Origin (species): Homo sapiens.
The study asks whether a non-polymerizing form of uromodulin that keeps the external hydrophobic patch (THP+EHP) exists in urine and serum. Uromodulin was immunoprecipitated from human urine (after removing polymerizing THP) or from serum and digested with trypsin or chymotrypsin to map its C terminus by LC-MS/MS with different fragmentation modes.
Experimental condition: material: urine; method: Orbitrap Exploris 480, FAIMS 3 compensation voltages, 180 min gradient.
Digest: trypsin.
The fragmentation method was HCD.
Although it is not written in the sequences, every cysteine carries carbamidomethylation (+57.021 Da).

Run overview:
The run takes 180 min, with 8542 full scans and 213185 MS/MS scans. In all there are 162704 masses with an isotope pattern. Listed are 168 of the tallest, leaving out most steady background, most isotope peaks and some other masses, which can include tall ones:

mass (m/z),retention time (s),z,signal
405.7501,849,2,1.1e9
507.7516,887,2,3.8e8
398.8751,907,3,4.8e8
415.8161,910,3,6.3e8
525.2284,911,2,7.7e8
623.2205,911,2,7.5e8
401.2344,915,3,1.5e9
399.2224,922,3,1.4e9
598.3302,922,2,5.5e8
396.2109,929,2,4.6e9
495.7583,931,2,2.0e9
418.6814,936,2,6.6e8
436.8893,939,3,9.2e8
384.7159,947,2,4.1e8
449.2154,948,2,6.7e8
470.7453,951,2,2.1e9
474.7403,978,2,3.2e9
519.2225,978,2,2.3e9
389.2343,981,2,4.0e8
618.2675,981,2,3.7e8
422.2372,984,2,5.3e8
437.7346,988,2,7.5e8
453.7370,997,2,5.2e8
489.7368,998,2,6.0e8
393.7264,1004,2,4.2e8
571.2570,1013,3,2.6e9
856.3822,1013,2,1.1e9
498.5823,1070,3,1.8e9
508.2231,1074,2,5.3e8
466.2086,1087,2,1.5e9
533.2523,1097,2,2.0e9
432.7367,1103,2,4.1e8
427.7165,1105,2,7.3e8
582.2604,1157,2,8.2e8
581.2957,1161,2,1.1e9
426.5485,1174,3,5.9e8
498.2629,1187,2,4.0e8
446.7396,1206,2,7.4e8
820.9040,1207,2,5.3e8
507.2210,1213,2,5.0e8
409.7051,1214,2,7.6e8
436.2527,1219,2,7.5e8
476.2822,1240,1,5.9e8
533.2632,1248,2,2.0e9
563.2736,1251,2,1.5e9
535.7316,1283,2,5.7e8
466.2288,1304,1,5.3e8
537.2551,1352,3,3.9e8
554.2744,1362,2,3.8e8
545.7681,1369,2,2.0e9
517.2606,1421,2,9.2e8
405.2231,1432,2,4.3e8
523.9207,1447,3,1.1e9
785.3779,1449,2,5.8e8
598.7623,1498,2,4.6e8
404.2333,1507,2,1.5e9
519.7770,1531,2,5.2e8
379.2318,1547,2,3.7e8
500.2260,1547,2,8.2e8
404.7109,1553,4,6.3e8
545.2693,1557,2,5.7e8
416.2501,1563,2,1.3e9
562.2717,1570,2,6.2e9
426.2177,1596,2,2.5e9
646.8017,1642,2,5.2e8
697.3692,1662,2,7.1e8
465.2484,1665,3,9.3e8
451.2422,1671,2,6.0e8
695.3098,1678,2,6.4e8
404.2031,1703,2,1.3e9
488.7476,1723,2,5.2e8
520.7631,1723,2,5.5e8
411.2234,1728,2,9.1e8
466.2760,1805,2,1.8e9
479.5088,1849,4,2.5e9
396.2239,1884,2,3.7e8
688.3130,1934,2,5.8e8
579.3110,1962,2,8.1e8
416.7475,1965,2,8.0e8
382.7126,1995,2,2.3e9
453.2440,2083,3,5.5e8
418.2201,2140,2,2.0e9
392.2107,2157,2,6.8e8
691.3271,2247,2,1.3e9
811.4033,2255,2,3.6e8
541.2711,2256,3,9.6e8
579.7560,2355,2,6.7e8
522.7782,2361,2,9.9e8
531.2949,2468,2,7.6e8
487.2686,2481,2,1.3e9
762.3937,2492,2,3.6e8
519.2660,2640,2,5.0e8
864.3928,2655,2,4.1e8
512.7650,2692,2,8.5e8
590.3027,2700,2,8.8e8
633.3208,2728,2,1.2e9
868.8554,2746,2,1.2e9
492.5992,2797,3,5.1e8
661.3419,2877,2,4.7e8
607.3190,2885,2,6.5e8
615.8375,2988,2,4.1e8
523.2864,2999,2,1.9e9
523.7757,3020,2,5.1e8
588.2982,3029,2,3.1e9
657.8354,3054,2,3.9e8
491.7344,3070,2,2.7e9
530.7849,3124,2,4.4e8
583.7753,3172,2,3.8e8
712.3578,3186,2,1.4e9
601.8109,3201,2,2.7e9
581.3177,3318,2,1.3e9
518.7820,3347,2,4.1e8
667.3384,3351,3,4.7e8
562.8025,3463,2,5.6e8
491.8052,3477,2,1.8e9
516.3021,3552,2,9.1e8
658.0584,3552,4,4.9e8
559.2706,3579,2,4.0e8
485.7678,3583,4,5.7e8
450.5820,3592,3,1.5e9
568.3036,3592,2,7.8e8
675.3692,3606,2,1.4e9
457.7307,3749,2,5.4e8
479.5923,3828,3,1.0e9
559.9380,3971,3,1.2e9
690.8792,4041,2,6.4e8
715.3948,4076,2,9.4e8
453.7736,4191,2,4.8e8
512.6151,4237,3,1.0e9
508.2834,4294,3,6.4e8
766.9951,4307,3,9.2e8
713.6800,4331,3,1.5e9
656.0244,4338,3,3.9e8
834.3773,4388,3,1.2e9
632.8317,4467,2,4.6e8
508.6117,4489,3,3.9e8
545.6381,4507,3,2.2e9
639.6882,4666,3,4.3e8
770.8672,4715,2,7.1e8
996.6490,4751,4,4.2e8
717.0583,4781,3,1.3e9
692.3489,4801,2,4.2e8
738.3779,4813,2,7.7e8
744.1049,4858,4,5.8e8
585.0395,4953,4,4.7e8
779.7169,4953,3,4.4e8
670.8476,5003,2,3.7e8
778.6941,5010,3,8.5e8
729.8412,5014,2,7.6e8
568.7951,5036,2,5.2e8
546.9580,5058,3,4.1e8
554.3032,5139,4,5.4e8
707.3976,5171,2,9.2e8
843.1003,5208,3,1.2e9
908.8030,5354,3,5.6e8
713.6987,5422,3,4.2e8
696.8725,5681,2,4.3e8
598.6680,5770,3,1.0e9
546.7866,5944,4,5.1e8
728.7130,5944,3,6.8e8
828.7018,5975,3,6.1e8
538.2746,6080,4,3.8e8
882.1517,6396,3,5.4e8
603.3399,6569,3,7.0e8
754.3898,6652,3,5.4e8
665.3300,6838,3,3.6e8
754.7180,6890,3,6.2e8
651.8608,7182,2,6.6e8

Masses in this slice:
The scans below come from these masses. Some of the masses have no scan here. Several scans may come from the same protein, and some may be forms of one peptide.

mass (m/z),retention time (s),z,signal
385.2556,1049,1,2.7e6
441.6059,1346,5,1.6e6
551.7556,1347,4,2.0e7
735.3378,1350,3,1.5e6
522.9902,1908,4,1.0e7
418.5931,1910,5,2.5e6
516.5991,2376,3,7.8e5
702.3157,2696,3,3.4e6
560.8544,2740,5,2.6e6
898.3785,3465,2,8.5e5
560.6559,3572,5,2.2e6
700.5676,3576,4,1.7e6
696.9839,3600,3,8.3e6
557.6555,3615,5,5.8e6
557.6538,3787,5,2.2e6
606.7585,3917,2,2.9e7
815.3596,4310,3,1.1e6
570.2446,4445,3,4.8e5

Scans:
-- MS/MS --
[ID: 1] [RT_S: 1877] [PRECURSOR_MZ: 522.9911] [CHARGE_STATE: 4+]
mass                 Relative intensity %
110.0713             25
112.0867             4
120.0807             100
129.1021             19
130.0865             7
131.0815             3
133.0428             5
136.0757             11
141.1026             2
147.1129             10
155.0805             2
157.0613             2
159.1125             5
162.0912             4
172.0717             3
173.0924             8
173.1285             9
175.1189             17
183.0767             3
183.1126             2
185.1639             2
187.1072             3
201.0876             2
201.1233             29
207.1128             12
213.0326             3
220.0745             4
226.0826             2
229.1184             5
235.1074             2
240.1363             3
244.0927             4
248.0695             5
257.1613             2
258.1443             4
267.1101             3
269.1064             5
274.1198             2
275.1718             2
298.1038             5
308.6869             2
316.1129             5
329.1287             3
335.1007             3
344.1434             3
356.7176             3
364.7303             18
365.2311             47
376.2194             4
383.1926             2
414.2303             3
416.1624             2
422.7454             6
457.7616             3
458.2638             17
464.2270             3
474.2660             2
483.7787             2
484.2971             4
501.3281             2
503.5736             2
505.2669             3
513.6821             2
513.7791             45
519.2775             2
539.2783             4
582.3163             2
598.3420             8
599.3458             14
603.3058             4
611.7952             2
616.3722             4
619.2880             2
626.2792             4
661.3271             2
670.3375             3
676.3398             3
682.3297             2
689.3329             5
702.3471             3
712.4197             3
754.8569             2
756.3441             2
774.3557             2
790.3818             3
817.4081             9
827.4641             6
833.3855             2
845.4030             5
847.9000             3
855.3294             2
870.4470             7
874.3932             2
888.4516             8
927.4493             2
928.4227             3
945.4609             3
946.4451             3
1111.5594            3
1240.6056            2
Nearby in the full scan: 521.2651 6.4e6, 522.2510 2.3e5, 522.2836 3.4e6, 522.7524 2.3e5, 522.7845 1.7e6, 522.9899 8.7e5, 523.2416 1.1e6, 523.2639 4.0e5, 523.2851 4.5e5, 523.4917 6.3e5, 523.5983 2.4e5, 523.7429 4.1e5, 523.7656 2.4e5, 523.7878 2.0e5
Peptide call: FSCSVMHEALHNHYTQK 99%
Source protein: Immunoglobulin gamma-1 heavy chain (P0DOX5) (or a close relative)
Fragment ions: imm. H = 110.0713; imm. F = 120.0807; y1-H2O = 129.1021; y1-NH3 = 130.0865; imm. C(cam) = 133.0428; imm. Y = 136.0757; y1 = 147.1129; a2 = 207.1128; b2 = 235.1074; y2-H2O = 257.1613; y2-NH3 = 258.1443; y2 = 275.1718; internal SCS = 335.1007; y3 = 376.2194; b7-H2O++ = 416.1624; y7++ = 464.2270; y12+++ = 503.5736; y4 = 539.2783; y10-H2O++ = 611.7952; y5 = 676.3398; y11++ = 689.3329; y12++ = 754.8569; y6 = 790.3818; y14++ = 847.9000; y7 = 927.4493; y9 = 1111.5594; y10 = 1240.6056

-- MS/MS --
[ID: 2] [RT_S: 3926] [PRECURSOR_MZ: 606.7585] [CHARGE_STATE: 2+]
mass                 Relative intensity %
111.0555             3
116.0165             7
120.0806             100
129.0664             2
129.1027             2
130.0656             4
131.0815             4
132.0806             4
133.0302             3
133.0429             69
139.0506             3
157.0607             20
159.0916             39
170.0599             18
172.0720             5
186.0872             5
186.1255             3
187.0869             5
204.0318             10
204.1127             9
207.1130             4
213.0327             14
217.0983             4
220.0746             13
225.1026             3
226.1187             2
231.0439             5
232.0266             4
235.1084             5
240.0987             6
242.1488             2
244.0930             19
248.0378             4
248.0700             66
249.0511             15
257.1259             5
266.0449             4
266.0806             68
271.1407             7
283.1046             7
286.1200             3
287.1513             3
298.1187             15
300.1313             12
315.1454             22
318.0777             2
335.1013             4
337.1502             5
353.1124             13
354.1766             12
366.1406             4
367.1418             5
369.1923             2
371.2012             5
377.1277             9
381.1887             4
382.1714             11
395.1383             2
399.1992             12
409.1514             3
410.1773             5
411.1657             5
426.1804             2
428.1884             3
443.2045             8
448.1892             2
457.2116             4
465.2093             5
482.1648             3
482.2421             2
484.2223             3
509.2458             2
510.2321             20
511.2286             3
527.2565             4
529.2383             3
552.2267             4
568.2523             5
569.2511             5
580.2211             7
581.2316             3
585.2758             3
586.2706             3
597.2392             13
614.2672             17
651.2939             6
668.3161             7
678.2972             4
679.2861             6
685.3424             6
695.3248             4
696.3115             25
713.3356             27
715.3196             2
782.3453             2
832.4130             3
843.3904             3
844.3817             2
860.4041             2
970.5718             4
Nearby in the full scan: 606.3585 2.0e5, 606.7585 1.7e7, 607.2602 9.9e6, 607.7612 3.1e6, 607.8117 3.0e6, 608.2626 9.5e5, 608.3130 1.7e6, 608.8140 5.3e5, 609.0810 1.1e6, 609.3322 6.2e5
Peptide call: WQQGNVFSCS 99%
Source protein: Immunoglobulin gamma-1 heavy chain (P0DOX5) (or a close relative)
Fragment ions: imm. F = 120.0806; imm. C(cam) = 133.0429; imm. W = 159.0916; internal GN = 172.0720; internal QG = 186.0872; internal FS-CO = 207.1130; internal FS-H2O = 217.0983; internal FS = 235.1084; y2-H2O = 248.0700; internal QQ = 257.1259; y2 = 266.0806; internal GNV = 271.1407; a2 = 287.1513; b2-NH3 = 298.1187; internal QGN = 300.1313; b2 = 315.1454; y3-H2O = 335.1013; y3 = 353.1124; internal FSC-H2O = 377.1277; internal FSC = 395.1383; internal QGNV = 399.1992; b3-NH3 = 426.1804; internal QQGN = 428.1884; b3 = 443.2045; y4-H2O = 482.1648; a5 = 586.2706; b5-NH3 = 597.2392; b5 = 614.2672; a6 = 685.3424; b6-H2O = 695.3248; b6-NH3 = 696.3115; b6 = 713.3356; a7 = 832.4130; b7 = 860.4041

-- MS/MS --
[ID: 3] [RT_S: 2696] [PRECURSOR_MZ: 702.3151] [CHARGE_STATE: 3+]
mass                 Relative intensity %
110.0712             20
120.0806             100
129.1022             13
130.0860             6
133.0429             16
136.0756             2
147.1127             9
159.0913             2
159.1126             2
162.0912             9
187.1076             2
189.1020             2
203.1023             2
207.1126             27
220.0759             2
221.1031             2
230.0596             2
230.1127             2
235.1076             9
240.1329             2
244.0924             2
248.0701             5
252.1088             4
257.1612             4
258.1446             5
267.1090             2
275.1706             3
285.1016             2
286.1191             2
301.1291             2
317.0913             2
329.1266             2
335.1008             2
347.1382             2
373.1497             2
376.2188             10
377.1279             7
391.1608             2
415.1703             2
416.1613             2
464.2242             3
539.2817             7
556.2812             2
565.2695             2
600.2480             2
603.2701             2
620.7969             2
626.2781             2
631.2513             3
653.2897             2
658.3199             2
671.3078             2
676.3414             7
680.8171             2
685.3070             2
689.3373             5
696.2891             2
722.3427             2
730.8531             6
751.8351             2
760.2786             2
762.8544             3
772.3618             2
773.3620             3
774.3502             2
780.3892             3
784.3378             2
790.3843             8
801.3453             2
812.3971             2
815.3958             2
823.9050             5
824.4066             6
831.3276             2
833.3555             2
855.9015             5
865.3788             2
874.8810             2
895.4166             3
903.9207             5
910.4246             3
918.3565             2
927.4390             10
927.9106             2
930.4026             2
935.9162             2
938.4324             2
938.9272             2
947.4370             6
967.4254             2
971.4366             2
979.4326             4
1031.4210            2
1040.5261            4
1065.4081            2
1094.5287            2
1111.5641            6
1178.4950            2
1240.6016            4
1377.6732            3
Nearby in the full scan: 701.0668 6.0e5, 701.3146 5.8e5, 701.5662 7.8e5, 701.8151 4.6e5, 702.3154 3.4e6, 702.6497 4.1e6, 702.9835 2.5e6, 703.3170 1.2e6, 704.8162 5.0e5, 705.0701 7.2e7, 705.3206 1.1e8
Relative to scan 1, this peptide measures about 15.99 Da heavier. Recurring here: scan 1's y4, y5, y6, y7, y7++, y9, y10 and y11++. Shifted by that mass, divided by the ion's charge: that scan's y12++ to 762.8544, y14++ to 855.9015.
Peptide call: FSCSVM[Oxidation]HEALHNHYTQK 99%
Source protein: Immunoglobulin gamma-1 heavy chain (P0DOX5) (or a close relative)
Fragment ions: imm. H = 110.0712; imm. F = 120.0806; y1-H2O = 129.1022; y1-NH3 = 130.0860; imm. C(cam) = 133.0429; imm. Y = 136.0756; y1 = 147.1127; internal SV-CO = 159.1126; internal SV = 187.1076; a2 = 207.1126; internal SC-CO = 220.0759; internal SC-H2O = 230.0596; internal TQ = 230.1127; b2 = 235.1076; internal SC = 248.0701; internal HN = 252.1088; y2-H2O = 257.1612; y2-NH3 = 258.1446; internal HE = 267.1090; y2 = 275.1706; internal M[Oxidation]H = 285.1016; internal HY = 301.1291; internal SCS-H2O = 317.0913; internal CSV-H2O = 329.1266; internal SCS = 335.1008; internal CSV = 347.1382; y3 = 376.2188; b3-H2O = 377.1279; internal NHY = 415.1703; y7++ = 464.2242; y4 = 539.2817; y9++ = 556.2812; y16+++ = 653.2897; y5 = 676.3414; y11-NH3++ = 680.8171; y11++ = 689.3373; y12-CH4SO++ = 730.8531; y12++ = 762.8544; y6-NH3 = 773.3620; y13-CH4SO++ = 780.3892; y6 = 790.3843; y13++ = 812.3971; y14-CH4SO++ = 823.9050; y14-CH4SO++ iso1 = 824.4066; y14++ = 855.9015; y15-CH4SO++ = 903.9207; y7-NH3 = 910.4246; y7 = 927.4390; y15++ = 935.9162; y16-CH4SO++ = 947.4370; y16++ = 979.4326; y8 = 1040.5261; b9 = 1065.4081; y9-NH3 = 1094.5287; y9 = 1111.5641; b10 = 1178.4950; y10 = 1240.6016; y11 = 1377.6732

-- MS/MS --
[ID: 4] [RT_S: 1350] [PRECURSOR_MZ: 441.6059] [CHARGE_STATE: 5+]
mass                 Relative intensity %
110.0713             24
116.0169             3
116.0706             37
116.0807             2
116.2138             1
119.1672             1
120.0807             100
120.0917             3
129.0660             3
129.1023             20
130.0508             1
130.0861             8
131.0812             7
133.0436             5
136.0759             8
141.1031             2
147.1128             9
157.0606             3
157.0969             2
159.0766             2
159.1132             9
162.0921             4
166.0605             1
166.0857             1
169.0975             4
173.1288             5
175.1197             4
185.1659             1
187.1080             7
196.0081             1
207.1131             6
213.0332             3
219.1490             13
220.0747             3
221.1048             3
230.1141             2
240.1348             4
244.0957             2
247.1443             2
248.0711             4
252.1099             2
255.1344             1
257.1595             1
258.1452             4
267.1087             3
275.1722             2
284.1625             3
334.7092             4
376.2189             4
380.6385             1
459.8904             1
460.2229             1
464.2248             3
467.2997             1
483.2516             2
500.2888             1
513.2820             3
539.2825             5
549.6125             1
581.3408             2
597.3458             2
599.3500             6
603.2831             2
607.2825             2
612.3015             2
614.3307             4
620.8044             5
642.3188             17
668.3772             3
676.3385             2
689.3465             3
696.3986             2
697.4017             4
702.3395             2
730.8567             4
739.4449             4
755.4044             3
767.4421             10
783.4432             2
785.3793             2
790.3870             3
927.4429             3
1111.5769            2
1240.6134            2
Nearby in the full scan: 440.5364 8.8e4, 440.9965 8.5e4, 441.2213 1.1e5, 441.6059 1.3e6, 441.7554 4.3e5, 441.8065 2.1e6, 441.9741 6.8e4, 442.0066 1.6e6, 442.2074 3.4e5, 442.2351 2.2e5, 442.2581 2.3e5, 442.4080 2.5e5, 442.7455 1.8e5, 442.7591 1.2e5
Relative to scan 3, the neutral mass is about 99.07 Da heavier. The peaks in common include that scan's y4, y5, y6, y7, y7++, y9, y10 and y11++.
Peptide call: VFSCSVM[Oxidation]HEALHNHYTQK 99%
Source protein: Immunoglobulin gamma-1 heavy chain (P0DOX5) (or a close relative)
Fragment ions: imm. H = 110.0713; imm. F = 120.0807; y1-H2O = 129.1023; y1-NH3 = 130.0861; imm. C(cam) = 133.0436; imm. Y = 136.0759; y1 = 147.1128; internal SV-CO = 159.1132; internal SV-H2O = 169.0975; internal SV = 187.1080; a2 = 219.1490; internal SC-CO = 220.0747; internal TQ = 230.1141; b2 = 247.1443; internal SC = 248.0711; internal HN = 252.1099; y2-H2O = 257.1595; y2-NH3 = 258.1452; internal HE = 267.1087; y2 = 275.1722; y3 = 376.2189; y11+++ = 459.8904; y11+++ iso1 = 460.2229; y7++ = 464.2248; y4 = 539.2825; y10-NH3++ = 612.3015; y10++ = 620.8044; y5 = 676.3385; y11++ = 689.3465; y6 = 790.3870; y7 = 927.4429; y9 = 1111.5769; y10 = 1240.6134

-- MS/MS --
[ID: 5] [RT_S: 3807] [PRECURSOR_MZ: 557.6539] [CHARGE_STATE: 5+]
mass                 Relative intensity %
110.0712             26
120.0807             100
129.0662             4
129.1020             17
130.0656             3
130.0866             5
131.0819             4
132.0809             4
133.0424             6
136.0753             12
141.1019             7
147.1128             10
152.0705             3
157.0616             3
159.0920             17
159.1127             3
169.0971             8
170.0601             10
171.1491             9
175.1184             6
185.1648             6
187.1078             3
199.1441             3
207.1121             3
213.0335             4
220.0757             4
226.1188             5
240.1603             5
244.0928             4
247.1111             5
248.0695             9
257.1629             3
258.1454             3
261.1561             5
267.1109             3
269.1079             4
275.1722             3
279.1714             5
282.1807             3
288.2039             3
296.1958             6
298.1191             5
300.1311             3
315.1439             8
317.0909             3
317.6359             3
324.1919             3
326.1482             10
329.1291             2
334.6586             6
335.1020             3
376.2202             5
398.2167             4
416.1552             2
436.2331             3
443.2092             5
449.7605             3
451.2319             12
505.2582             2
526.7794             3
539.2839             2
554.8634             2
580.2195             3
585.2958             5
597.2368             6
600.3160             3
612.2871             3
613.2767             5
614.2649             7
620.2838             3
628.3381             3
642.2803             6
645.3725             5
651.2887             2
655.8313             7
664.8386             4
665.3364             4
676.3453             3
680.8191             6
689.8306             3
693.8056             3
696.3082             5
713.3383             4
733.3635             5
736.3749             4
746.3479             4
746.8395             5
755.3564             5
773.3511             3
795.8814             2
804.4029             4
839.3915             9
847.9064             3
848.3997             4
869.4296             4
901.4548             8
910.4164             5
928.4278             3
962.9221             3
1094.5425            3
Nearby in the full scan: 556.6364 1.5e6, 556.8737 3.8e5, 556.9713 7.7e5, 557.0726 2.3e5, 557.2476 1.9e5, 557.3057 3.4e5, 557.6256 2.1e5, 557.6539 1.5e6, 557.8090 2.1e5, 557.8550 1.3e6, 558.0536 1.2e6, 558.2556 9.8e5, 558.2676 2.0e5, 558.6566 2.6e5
Relative to scan 1, the neutral mass is about 695.30 Da heavier. Recurring here: scan 1's y1, y2, y3, y4 and y5.
Peptide call: WQQGNVFSCSVMHEALHN[Ammonia-loss]HYTQK 75%; alternatively something unlisted 25%
Source protein: Immunoglobulin gamma-1 heavy chain (P0DOX5) (or a close relative), if the peptide is right
Fragment ions: imm. H = 110.0712; imm. F = 120.0807; y1-H2O = 129.1020; y1-NH3 = 130.0866; imm. C(cam) = 133.0424; imm. Y = 136.0753; y1 = 147.1128; imm. W = 159.0920; internal SV-CO = 159.1127; internal SV-H2O = 169.0971; internal SV = 187.1078; internal SC-CO = 220.0757; y5+++ = 226.1188; internal SC = 248.0695; y2-H2O = 257.1629; y2-NH3 = 258.1454; internal HE = 267.1109; internal MH = 269.1079; y2 = 275.1722; b2-NH3 = 298.1191; internal QGN = 300.1311; b2 = 315.1439; internal SCS-H2O = 317.0909; internal SCS = 335.1020; y3 = 376.2202; b3 = 443.2092; internal HEAL = 451.2319; y4 = 539.2839; b5-NH3 = 597.2368; y10++ = 612.2871; y15+++ = 613.2767; b5 = 614.2649; y16+++ = 642.2803; y5 = 676.3453; y11++ = 680.8191; b6-NH3 = 696.3082; b6 = 713.3383; y12++ = 746.3479; y6-H2O = 755.3564; y6 = 773.3511; y13++ = 795.8814; y14++ = 839.3915; y7 = 910.4164; y16++ = 962.9221; y9 = 1094.5425

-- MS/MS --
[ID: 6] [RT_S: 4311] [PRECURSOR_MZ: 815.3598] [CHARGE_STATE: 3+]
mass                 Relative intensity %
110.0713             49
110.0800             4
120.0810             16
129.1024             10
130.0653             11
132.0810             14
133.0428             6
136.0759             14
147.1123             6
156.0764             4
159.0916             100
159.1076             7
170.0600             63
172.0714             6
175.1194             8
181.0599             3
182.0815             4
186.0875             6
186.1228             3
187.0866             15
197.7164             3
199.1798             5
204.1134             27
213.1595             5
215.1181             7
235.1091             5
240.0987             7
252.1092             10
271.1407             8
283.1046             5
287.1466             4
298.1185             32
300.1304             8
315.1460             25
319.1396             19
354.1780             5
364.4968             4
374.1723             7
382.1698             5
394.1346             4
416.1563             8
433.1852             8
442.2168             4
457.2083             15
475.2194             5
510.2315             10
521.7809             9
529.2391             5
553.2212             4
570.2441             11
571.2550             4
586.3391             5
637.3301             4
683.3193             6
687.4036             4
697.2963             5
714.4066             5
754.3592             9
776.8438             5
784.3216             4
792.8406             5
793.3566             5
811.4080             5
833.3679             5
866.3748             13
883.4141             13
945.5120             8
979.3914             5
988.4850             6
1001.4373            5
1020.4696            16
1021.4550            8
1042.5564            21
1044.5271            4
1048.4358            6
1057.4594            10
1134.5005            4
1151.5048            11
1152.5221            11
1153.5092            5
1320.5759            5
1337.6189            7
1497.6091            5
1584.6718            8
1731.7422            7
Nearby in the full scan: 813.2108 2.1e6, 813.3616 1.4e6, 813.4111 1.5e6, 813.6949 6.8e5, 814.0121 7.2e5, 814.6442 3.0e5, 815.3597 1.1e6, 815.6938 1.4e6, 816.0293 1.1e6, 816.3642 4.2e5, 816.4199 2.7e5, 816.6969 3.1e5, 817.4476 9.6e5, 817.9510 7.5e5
Peptide call: WQQGNVFSCSVMHEALHNHY 99%
Source protein: Immunoglobulin gamma-1 heavy chain (P0DOX5) (or a close relative)
Fragment ions: imm. H = 110.0713; imm. F = 120.0810; imm. C(cam) = 133.0428; imm. Y = 136.0759; imm. W = 159.0916; internal GN = 172.0714; y1 = 182.0815; internal QG = 186.0875; internal FS = 235.1091; internal HN = 252.1092; internal GNV = 271.1407; a2 = 287.1466; b2-NH3 = 298.1185; internal QGN = 300.1304; b2 = 315.1460; y2 = 319.1396; y3-NH3 = 416.1563; y3 = 433.1852; y4-NH3 = 553.2212; y4 = 570.2441; y5 = 683.3193; y6 = 754.3592; y13-NH3++ = 784.3216; y13++ = 792.8406; y14++ = 866.3748; y7 = 883.4141; y17++ = 1001.4373; y8 = 1020.4696; y9 = 1151.5048; y11-NH3 = 1320.5759; y11 = 1337.6189; y13 = 1584.6718; y14 = 1731.7422

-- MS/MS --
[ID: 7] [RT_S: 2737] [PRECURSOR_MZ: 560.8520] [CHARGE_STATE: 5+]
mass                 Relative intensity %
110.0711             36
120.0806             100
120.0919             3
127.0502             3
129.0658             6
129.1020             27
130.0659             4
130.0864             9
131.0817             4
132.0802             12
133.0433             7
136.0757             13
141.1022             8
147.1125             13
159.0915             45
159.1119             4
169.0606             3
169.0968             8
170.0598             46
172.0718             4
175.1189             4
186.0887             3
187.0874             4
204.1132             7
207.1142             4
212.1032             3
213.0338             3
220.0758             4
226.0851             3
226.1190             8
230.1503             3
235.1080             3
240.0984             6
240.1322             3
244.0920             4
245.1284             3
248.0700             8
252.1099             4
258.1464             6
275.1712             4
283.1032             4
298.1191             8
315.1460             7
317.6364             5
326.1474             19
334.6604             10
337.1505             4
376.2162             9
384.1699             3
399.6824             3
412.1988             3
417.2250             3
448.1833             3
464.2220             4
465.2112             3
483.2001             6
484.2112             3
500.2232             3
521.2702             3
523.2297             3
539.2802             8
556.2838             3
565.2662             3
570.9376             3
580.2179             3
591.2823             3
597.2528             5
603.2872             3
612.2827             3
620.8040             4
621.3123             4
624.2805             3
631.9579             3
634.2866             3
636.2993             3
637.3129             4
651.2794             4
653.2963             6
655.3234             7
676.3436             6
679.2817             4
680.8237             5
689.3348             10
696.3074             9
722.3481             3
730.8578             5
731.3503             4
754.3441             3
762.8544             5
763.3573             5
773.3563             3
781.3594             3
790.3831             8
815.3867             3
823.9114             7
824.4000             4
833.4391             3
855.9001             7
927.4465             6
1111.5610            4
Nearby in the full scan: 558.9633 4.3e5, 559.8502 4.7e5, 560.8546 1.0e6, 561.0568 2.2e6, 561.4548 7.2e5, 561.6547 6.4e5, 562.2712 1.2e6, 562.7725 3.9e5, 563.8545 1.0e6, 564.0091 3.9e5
Peptide call: no peptide assigned

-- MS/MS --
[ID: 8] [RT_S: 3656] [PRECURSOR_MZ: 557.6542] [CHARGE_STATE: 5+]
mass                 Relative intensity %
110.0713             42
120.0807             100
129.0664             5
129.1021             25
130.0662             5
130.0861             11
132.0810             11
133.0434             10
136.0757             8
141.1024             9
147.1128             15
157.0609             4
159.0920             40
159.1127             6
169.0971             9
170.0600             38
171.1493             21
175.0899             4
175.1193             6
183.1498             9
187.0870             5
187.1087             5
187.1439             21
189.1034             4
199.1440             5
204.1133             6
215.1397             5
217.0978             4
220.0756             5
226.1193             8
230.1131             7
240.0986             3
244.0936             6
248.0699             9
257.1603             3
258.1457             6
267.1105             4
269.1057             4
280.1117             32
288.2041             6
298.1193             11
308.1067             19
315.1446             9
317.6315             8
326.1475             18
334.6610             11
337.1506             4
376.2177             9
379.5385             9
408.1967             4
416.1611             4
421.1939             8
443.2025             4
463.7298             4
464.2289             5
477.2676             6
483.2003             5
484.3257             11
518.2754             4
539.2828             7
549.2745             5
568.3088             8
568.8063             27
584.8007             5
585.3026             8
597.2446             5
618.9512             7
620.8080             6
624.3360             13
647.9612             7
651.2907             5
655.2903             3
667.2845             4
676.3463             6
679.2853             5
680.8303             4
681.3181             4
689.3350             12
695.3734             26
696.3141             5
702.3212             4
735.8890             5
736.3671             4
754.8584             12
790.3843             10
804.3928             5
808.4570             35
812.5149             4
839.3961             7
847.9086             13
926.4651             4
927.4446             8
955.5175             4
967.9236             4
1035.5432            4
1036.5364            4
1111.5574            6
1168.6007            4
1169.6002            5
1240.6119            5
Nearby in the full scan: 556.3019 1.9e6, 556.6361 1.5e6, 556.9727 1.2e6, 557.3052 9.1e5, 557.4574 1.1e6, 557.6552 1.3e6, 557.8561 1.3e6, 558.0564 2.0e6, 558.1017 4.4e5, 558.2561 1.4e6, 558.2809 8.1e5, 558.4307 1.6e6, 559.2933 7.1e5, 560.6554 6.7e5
Peptide call: unidentified

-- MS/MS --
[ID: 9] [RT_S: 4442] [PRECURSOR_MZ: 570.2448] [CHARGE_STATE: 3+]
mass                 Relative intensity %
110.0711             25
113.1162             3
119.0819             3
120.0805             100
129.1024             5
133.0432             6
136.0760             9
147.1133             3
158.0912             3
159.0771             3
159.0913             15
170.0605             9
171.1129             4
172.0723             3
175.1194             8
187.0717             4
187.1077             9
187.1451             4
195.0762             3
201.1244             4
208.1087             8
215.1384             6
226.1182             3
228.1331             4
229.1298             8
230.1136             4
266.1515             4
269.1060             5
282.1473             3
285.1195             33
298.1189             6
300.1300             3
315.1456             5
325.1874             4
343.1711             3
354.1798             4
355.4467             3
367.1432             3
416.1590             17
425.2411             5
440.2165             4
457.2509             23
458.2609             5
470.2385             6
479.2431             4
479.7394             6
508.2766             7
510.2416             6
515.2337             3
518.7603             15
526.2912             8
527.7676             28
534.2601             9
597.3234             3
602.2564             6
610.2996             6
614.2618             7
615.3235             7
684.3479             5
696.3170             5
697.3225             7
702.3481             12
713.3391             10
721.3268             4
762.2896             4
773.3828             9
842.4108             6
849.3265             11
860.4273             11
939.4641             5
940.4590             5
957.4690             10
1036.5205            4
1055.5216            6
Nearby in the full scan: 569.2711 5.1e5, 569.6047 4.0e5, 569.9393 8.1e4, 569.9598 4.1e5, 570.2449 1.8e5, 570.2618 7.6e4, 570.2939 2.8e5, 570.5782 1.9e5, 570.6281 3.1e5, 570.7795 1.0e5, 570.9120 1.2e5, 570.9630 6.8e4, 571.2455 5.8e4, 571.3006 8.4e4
Compared with scan 2, the neutral mass is about 496.21 Da heavier. The peaks in common include scan 2's b2, b5 and b6. Moved by the same mass: that scan's y2 to 762.2896 (y6 here), y3 to 849.3265 (y7 here).
Peptide call: WQQGNVFSCSVMHE 99%
Source protein: Immunoglobulin gamma-1 heavy chain (P0DOX5) (or a close relative)
Fragment ions: imm. H = 110.0711; imm. F = 120.0805; imm. C(cam) = 133.0432; imm. W = 159.0913; internal GN = 172.0723; internal SV = 187.1077; internal MH = 269.1060; y2 = 285.1195; b2-NH3 = 298.1189; internal QGN = 300.1300; b2 = 315.1456; y3 = 416.1590; y4 = 515.2337; y5 = 602.2564; b5 = 614.2618; b6-NH3 = 696.3170; b6 = 713.3391; y6 = 762.2896; b7-H2O = 842.4108; y7 = 849.3265

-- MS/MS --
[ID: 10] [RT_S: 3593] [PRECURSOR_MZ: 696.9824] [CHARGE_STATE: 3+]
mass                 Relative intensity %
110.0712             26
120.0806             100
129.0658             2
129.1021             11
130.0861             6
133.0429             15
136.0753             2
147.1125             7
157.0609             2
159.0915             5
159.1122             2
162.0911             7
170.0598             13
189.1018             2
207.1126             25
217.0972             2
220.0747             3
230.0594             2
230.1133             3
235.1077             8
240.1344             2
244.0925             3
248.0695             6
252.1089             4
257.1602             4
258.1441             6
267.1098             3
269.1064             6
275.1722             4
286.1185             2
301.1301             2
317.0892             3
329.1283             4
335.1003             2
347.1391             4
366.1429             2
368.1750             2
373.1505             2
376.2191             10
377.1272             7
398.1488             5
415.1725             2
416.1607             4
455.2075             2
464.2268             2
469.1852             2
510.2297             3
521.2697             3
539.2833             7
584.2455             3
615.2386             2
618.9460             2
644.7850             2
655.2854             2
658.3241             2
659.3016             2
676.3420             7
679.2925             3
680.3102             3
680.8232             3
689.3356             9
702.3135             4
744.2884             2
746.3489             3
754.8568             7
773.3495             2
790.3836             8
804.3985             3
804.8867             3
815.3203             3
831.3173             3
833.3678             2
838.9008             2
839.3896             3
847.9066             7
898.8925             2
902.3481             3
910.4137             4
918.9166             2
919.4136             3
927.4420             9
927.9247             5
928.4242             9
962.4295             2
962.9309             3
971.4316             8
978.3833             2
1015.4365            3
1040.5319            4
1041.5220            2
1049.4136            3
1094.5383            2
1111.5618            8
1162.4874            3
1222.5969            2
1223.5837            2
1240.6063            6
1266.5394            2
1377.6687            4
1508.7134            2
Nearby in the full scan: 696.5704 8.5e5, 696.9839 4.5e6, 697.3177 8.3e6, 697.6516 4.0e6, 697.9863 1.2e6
Same neutral mass as scan 1, in a different charge state, but 29 min later. The peaks in common include that scan's y6, y7, y7++, y9, y10, y11++, y12++ and y14++.
Peptide call: FSCSVMHEALHNHYTQK 99%
Source protein: Immunoglobulin gamma-1 heavy chain (P0DOX5) (or a close relative)
Fragment ions: imm. H = 110.0712; imm. F = 120.0806; y1-H2O = 129.1021; y1-NH3 = 130.0861; imm. C(cam) = 133.0429; imm. Y = 136.0753; y1 = 147.1125; a2 = 207.1126; b2-H2O = 217.0972; internal SC-CO = 220.0747; internal SC-H2O = 230.0594; internal TQ = 230.1133; b2 = 235.1077; internal SC = 248.0695; internal HN = 252.1089; y2-H2O = 257.1602; y2-NH3 = 258.1441; internal HE = 267.1098; internal MH = 269.1064; y2 = 275.1722; internal HY = 301.1301; internal SCS-H2O = 317.0892; internal CSV-H2O = 329.1283; internal SCS = 335.1003; internal CSV = 347.1391; internal VMH = 368.1750; y3 = 376.2191; b3-H2O = 377.1272; internal MHE = 398.1488; internal NHY = 415.1725; b7-H2O++ = 416.1607; internal SVMH = 455.2075; y7++ = 464.2268; internal MHEA = 469.1852; y4-H2O = 521.2697; y4 = 539.2833; y15+++ = 618.9460; y5-H2O = 658.3241; y5 = 676.3420; y11-NH3++ = 680.8232; y11++ = 689.3356; y12-NH3++ = 746.3489; y12++ = 754.8568; y6-NH3 = 773.3495; y6 = 790.3836; y13++ = 804.3985; b7-H2O = 831.3173; y14-H2O++ = 838.9008; y14-NH3++ = 839.3896; y14++ = 847.9066; b15-H2O++ = 898.8925; y7-NH3 = 910.4137; y15-H2O++ = 918.9166; y15-NH3++ = 919.4136; y7 = 927.4420; y15++ = 927.9247; y15++ iso1 = 928.4242; y16-H2O++ = 962.4295; y16-H2O++ iso1 = 962.9309; y16++ = 971.4316; b8 = 978.3833; y8 = 1040.5319; b9 = 1049.4136; y9-NH3 = 1094.5383; y9 = 1111.5618; b10 = 1162.4874; y10-H2O = 1222.5969; y10-NH3 = 1223.5837; y10 = 1240.6063; y11 = 1377.6687; y12 = 1508.7134

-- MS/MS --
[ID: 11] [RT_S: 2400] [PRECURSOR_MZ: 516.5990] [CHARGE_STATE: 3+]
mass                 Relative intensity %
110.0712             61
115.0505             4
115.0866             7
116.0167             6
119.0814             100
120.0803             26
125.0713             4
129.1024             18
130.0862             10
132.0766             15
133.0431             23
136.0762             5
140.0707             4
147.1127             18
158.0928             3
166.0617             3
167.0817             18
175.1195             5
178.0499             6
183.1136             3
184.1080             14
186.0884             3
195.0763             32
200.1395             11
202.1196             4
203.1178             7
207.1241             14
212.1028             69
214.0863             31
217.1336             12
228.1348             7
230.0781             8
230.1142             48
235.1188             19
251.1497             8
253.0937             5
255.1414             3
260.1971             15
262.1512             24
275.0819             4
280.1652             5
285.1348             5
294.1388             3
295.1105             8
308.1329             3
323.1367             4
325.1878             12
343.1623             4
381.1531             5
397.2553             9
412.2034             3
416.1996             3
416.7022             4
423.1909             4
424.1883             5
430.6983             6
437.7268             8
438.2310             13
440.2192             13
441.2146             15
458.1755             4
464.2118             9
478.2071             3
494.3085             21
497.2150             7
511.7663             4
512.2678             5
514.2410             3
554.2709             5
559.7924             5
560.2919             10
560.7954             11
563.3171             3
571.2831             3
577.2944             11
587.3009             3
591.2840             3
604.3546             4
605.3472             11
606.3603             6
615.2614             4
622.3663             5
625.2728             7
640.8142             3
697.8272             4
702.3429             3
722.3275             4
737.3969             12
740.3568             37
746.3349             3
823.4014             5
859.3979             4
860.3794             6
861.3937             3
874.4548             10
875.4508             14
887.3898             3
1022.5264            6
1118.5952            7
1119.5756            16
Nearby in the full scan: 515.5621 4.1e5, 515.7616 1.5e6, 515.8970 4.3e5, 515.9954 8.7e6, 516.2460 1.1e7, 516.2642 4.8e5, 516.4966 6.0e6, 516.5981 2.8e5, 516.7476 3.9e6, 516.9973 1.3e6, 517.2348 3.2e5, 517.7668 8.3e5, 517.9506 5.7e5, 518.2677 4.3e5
Peptide call: none found
A peptide near this m/z would explain some peaks: TQPNLDNCPFHDQPHLK/4 at m/z 516.00, with y1 = 147.1127; b2 = 230.1142; y2 = 260.1971; y3 = 397.2553; y4 = 494.3085; y5 = 622.3663; y6 = 737.3969; y7 = 874.4548

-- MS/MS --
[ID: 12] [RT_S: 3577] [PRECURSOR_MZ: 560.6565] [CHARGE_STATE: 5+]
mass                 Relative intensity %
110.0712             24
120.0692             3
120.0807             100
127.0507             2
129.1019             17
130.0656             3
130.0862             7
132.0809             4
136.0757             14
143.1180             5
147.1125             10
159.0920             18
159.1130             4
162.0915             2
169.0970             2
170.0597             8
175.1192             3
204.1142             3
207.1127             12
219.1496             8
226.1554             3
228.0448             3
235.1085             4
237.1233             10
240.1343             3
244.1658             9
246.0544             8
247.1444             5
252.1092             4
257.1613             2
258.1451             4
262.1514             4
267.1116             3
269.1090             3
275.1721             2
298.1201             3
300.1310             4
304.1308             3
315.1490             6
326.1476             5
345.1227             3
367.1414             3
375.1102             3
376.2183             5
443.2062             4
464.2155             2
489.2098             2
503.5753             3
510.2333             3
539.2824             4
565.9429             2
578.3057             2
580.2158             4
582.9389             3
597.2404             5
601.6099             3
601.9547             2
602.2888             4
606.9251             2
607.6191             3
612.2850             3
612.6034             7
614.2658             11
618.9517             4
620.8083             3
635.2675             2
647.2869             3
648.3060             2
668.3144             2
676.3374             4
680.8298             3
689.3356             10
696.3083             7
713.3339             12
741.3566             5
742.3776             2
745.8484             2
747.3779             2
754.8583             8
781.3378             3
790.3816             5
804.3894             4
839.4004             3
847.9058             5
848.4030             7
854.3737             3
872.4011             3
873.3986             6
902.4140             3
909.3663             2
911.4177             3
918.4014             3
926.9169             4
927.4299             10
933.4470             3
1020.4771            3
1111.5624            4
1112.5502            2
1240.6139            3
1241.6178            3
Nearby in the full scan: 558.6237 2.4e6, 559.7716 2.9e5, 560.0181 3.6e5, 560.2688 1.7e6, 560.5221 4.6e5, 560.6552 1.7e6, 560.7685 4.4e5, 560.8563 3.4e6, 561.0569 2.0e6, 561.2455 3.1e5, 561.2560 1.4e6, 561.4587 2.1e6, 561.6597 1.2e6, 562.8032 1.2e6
Against scan 4, this peptide measures about 595.25 Da heavier. Recurring here: that scan's y4, y5, y6, y7, y9, y10, y10++ and y11++.
Peptide call: WQQGNVFSCS[Dehydrated]VM[Oxidation]HEALHNHYTQK 65%; alternatively WQQGNVFS[Dehydrated]CSVM[Oxidation]HEALHNHYTQK 25%; alternatively something unlisted 10%
Localization is not certain.
Source protein: Immunoglobulin gamma-1 heavy chain (P0DOX5) (or a close relative)
Fragment ions under the best match: imm. H = 110.0712; imm. F = 120.0807; y1-H2O = 129.1019; y1-NH3 = 130.0862; imm. Y = 136.0757; y1 = 147.1125; imm. W = 159.0920; internal S[Dehydrated]V = 169.0970; internal FS-CO = 207.1127; internal VF-CO = 219.1496; internal FS = 235.1085; internal VF = 247.1444; internal HN = 252.1092; y2-H2O = 257.1613; y2-NH3 = 258.1451; y2 = 275.1721; b2-NH3 = 298.1201; internal QGN = 300.1310; b2 = 315.1490; y3 = 376.2183; b3 = 443.2062; y4 = 539.2824; b5-NH3 = 597.2404; y10-NH3++ = 612.2850; b5 = 614.2658; y10++ = 620.8083; y16+++ = 647.2869; y5 = 676.3374; y11-NH3++ = 680.8298; y11++ = 689.3356; y17+++ = 696.3083; b6 = 713.3339; y6 = 790.3816; y15-NH3++ = 918.4014; y15++ = 926.9169; y7 = 927.4299; y9 = 1111.5624; y10 = 1240.6139; y10 iso1 = 1241.6178

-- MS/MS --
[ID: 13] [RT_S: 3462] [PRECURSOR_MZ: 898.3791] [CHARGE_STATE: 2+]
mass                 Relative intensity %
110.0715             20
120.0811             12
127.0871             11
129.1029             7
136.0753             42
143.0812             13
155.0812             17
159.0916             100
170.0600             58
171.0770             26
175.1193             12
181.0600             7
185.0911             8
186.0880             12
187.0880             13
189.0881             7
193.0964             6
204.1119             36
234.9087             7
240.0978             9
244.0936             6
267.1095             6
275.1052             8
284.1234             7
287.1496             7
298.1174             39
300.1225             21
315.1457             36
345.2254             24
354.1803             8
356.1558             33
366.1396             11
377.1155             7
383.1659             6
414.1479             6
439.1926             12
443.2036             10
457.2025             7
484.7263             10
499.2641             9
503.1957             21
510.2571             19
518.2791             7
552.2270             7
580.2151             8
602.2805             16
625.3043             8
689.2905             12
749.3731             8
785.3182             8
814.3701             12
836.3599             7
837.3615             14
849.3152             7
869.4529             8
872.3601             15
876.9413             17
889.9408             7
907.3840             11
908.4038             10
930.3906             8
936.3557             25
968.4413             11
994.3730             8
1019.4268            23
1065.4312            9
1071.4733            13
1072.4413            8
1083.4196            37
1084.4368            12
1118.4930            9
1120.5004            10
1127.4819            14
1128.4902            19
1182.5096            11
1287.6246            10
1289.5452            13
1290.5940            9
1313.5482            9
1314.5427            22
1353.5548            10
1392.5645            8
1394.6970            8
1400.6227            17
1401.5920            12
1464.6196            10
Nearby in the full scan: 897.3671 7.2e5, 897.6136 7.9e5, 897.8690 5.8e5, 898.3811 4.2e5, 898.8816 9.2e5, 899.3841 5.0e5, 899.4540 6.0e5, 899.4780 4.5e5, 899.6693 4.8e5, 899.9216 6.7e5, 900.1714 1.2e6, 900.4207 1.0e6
Relative to scan 9, the neutral mass is about 87.03 Da heavier. The peaks in common include that scan's b2. Moved by the same mass: that scan's y3 to 503.1957 (y4 here), y5 to 689.2905 (y6 here), y6 to 849.3152 (y7 here), y7 to 936.3557 (y8 here).
Peptide call: WQQGNVFSCSVM[Oxidation]HEA 99%
Source protein: Immunoglobulin gamma-1 heavy chain (P0DOX5) (or a close relative)
Fragment ions: imm. H = 110.0715; imm. F = 120.0811; imm. W = 159.0916; a2 = 287.1496; b2-NH3 = 298.1174; b2 = 315.1457; y3 = 356.1558; y4-CH4SO = 439.1926; b3 = 443.2036; y4 = 503.1957; y6 = 689.2905; y7 = 849.3152; y8-CH4SO = 872.3601; y8 = 936.3557; y9-CH4SO = 1019.4268; y9 = 1083.4196; y10-CH4SO = 1118.4930; y12 = 1353.5548

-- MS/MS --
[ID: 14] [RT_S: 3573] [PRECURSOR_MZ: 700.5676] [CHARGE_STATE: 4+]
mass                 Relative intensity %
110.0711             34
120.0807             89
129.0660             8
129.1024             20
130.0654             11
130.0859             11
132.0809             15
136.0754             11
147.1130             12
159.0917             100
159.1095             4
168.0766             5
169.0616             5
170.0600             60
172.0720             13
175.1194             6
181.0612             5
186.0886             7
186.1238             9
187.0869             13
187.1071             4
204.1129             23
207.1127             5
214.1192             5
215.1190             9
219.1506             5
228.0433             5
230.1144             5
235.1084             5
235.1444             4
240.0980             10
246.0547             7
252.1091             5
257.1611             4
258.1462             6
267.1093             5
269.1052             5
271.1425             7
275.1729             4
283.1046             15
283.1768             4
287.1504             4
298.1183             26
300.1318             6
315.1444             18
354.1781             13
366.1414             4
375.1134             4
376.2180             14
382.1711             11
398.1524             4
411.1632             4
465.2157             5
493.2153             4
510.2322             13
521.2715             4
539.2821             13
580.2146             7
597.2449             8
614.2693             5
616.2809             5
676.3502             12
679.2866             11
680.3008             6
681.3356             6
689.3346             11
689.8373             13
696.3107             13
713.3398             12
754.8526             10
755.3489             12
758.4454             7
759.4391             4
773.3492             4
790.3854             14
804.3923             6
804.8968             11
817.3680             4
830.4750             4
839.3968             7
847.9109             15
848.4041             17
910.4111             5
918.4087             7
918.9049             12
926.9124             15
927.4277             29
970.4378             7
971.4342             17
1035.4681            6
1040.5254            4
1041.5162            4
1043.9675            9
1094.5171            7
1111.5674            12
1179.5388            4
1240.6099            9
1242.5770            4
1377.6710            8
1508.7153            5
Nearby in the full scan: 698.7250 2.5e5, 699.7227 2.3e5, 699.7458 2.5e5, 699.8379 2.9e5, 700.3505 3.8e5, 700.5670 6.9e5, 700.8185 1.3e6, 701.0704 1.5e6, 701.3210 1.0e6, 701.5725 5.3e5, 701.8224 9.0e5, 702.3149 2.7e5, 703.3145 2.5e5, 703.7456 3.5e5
Compared with scan 4, the neutral mass is about 595.25 Da heavier. The peaks in common include scan 4's y3, y4, y5, y6, y7, y9, y10 and y11++.
Peptide call: WQQGNVFSCS[Dehydrated]VM[Oxidation]HEALHNHYTQK 75%; alternatively WQQGNVFS[Dehydrated]CSVM[Oxidation]HEALHNHYTQK 10%
Localization is not certain.
Source protein: Immunoglobulin gamma-1 heavy chain (P0DOX5) (or a close relative)
Fragment ions under the best match: imm. H = 110.0711; imm. F = 120.0807; y1-H2O = 129.1024; y1-NH3 = 130.0859; imm. Y = 136.0754; y1 = 147.1130; imm. W = 159.0917; internal GN = 172.0720; internal QG = 186.0886; internal NV-CO = 186.1238; internal FS-CO = 207.1127; internal NV = 214.1192; internal TQ = 230.1144; internal FS = 235.1084; internal HN = 252.1091; y2-H2O = 257.1611; y2-NH3 = 258.1462; internal HE = 267.1093; internal GNV = 271.1425; y2 = 275.1729; a2 = 287.1504; b2-NH3 = 298.1183; internal QGN = 300.1318; b2 = 315.1444; y3 = 376.2180; y4-H2O = 521.2715; y4 = 539.2821; b5-NH3 = 597.2449; b5 = 614.2693; y5 = 676.3502; y11++ = 689.3346; y11++ iso1 = 689.8373; y17+++ = 696.3107; b6 = 713.3398; y6-NH3 = 773.3492; y6 = 790.3854; y7-NH3 = 910.4111; y15-NH3++ = 918.4087; y15-NH3++ iso1 = 918.9049; y15++ = 926.9124; y7 = 927.4277; y16++ = 970.4378; y17-NH3++ = 1035.4681; y8 = 1040.5254; y17++ = 1043.9675; y9-NH3 = 1094.5171; y9 = 1111.5674; y10 = 1240.6099; y11 = 1377.6710

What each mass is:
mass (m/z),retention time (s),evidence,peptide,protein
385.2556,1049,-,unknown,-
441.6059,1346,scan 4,VFSCSVM[Oxidation]HEALHNHYTQK,Immunoglobulin gamma-1 heavy chain (P0DOX5) (or a close relative)
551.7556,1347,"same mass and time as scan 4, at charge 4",VFSCSVM[Oxidation]HEALHNHYTQK,Immunoglobulin gamma-1 heavy chain (P0DOX5) (or a close relative)
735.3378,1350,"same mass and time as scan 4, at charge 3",VFSCSVM[Oxidation]HEALHNHYTQK,Immunoglobulin gamma-1 heavy chain (P0DOX5) (or a close relative)
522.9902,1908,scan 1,FSCSVMHEALHNHYTQK,Immunoglobulin gamma-1 heavy chain (P0DOX5) (or a close relative)
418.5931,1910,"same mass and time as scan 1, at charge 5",FSCSVMHEALHNHYTQK,Immunoglobulin gamma-1 heavy chain (P0DOX5) (or a close relative)
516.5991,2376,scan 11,unknown,-
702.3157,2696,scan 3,FSCSVM[Oxidation]HEALHNHYTQK,Immunoglobulin gamma-1 heavy chain (P0DOX5) (or a close relative)
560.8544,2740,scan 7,unknown,-
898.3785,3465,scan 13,WQQGNVFSCSVM[Oxidation]HEA,Immunoglobulin gamma-1 heavy chain (P0DOX5) (or a close relative)
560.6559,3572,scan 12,WQQGNVFSCS[Dehydrated]VM[Oxidation]HEALHNHYTQK (site uncertain),Immunoglobulin gamma-1 heavy chain (P0DOX5) (or a close relative)
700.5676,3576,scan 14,WQQGNVFSCS[Dehydrated]VM[Oxidation]HEALHNHYTQK (site uncertain),Immunoglobulin gamma-1 heavy chain (P0DOX5) (or a close relative)
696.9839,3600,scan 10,FSCSVMHEALHNHYTQK,Immunoglobulin gamma-1 heavy chain (P0DOX5) (or a close relative)
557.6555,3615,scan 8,unknown,-
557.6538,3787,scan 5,WQQGNVFSCSVMHEALHN[Ammonia-loss]HYTQK (uncertain),"Immunoglobulin gamma-1 heavy chain (P0DOX5) (or a close relative), if the peptide is right"
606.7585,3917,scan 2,WQQGNVFSCS,Immunoglobulin gamma-1 heavy chain (P0DOX5) (or a close relative)
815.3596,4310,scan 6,WQQGNVFSCSVMHEALHNHY,Immunoglobulin gamma-1 heavy chain (P0DOX5) (or a close relative)
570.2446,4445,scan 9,WQQGNVFSCSVMHE,Immunoglobulin gamma-1 heavy chain (P0DOX5) (or a close relative)

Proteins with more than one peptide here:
- Scans 1, 2, 3, 4, 6, 9, 10, 12, 13 and 14: 7 peptides of Immunoglobulin gamma-1 heavy chain (P0DOX5). These scans cover residues 419-441 of its 449 residues. Each could also come from a close relative. Scan 5 may belong here too.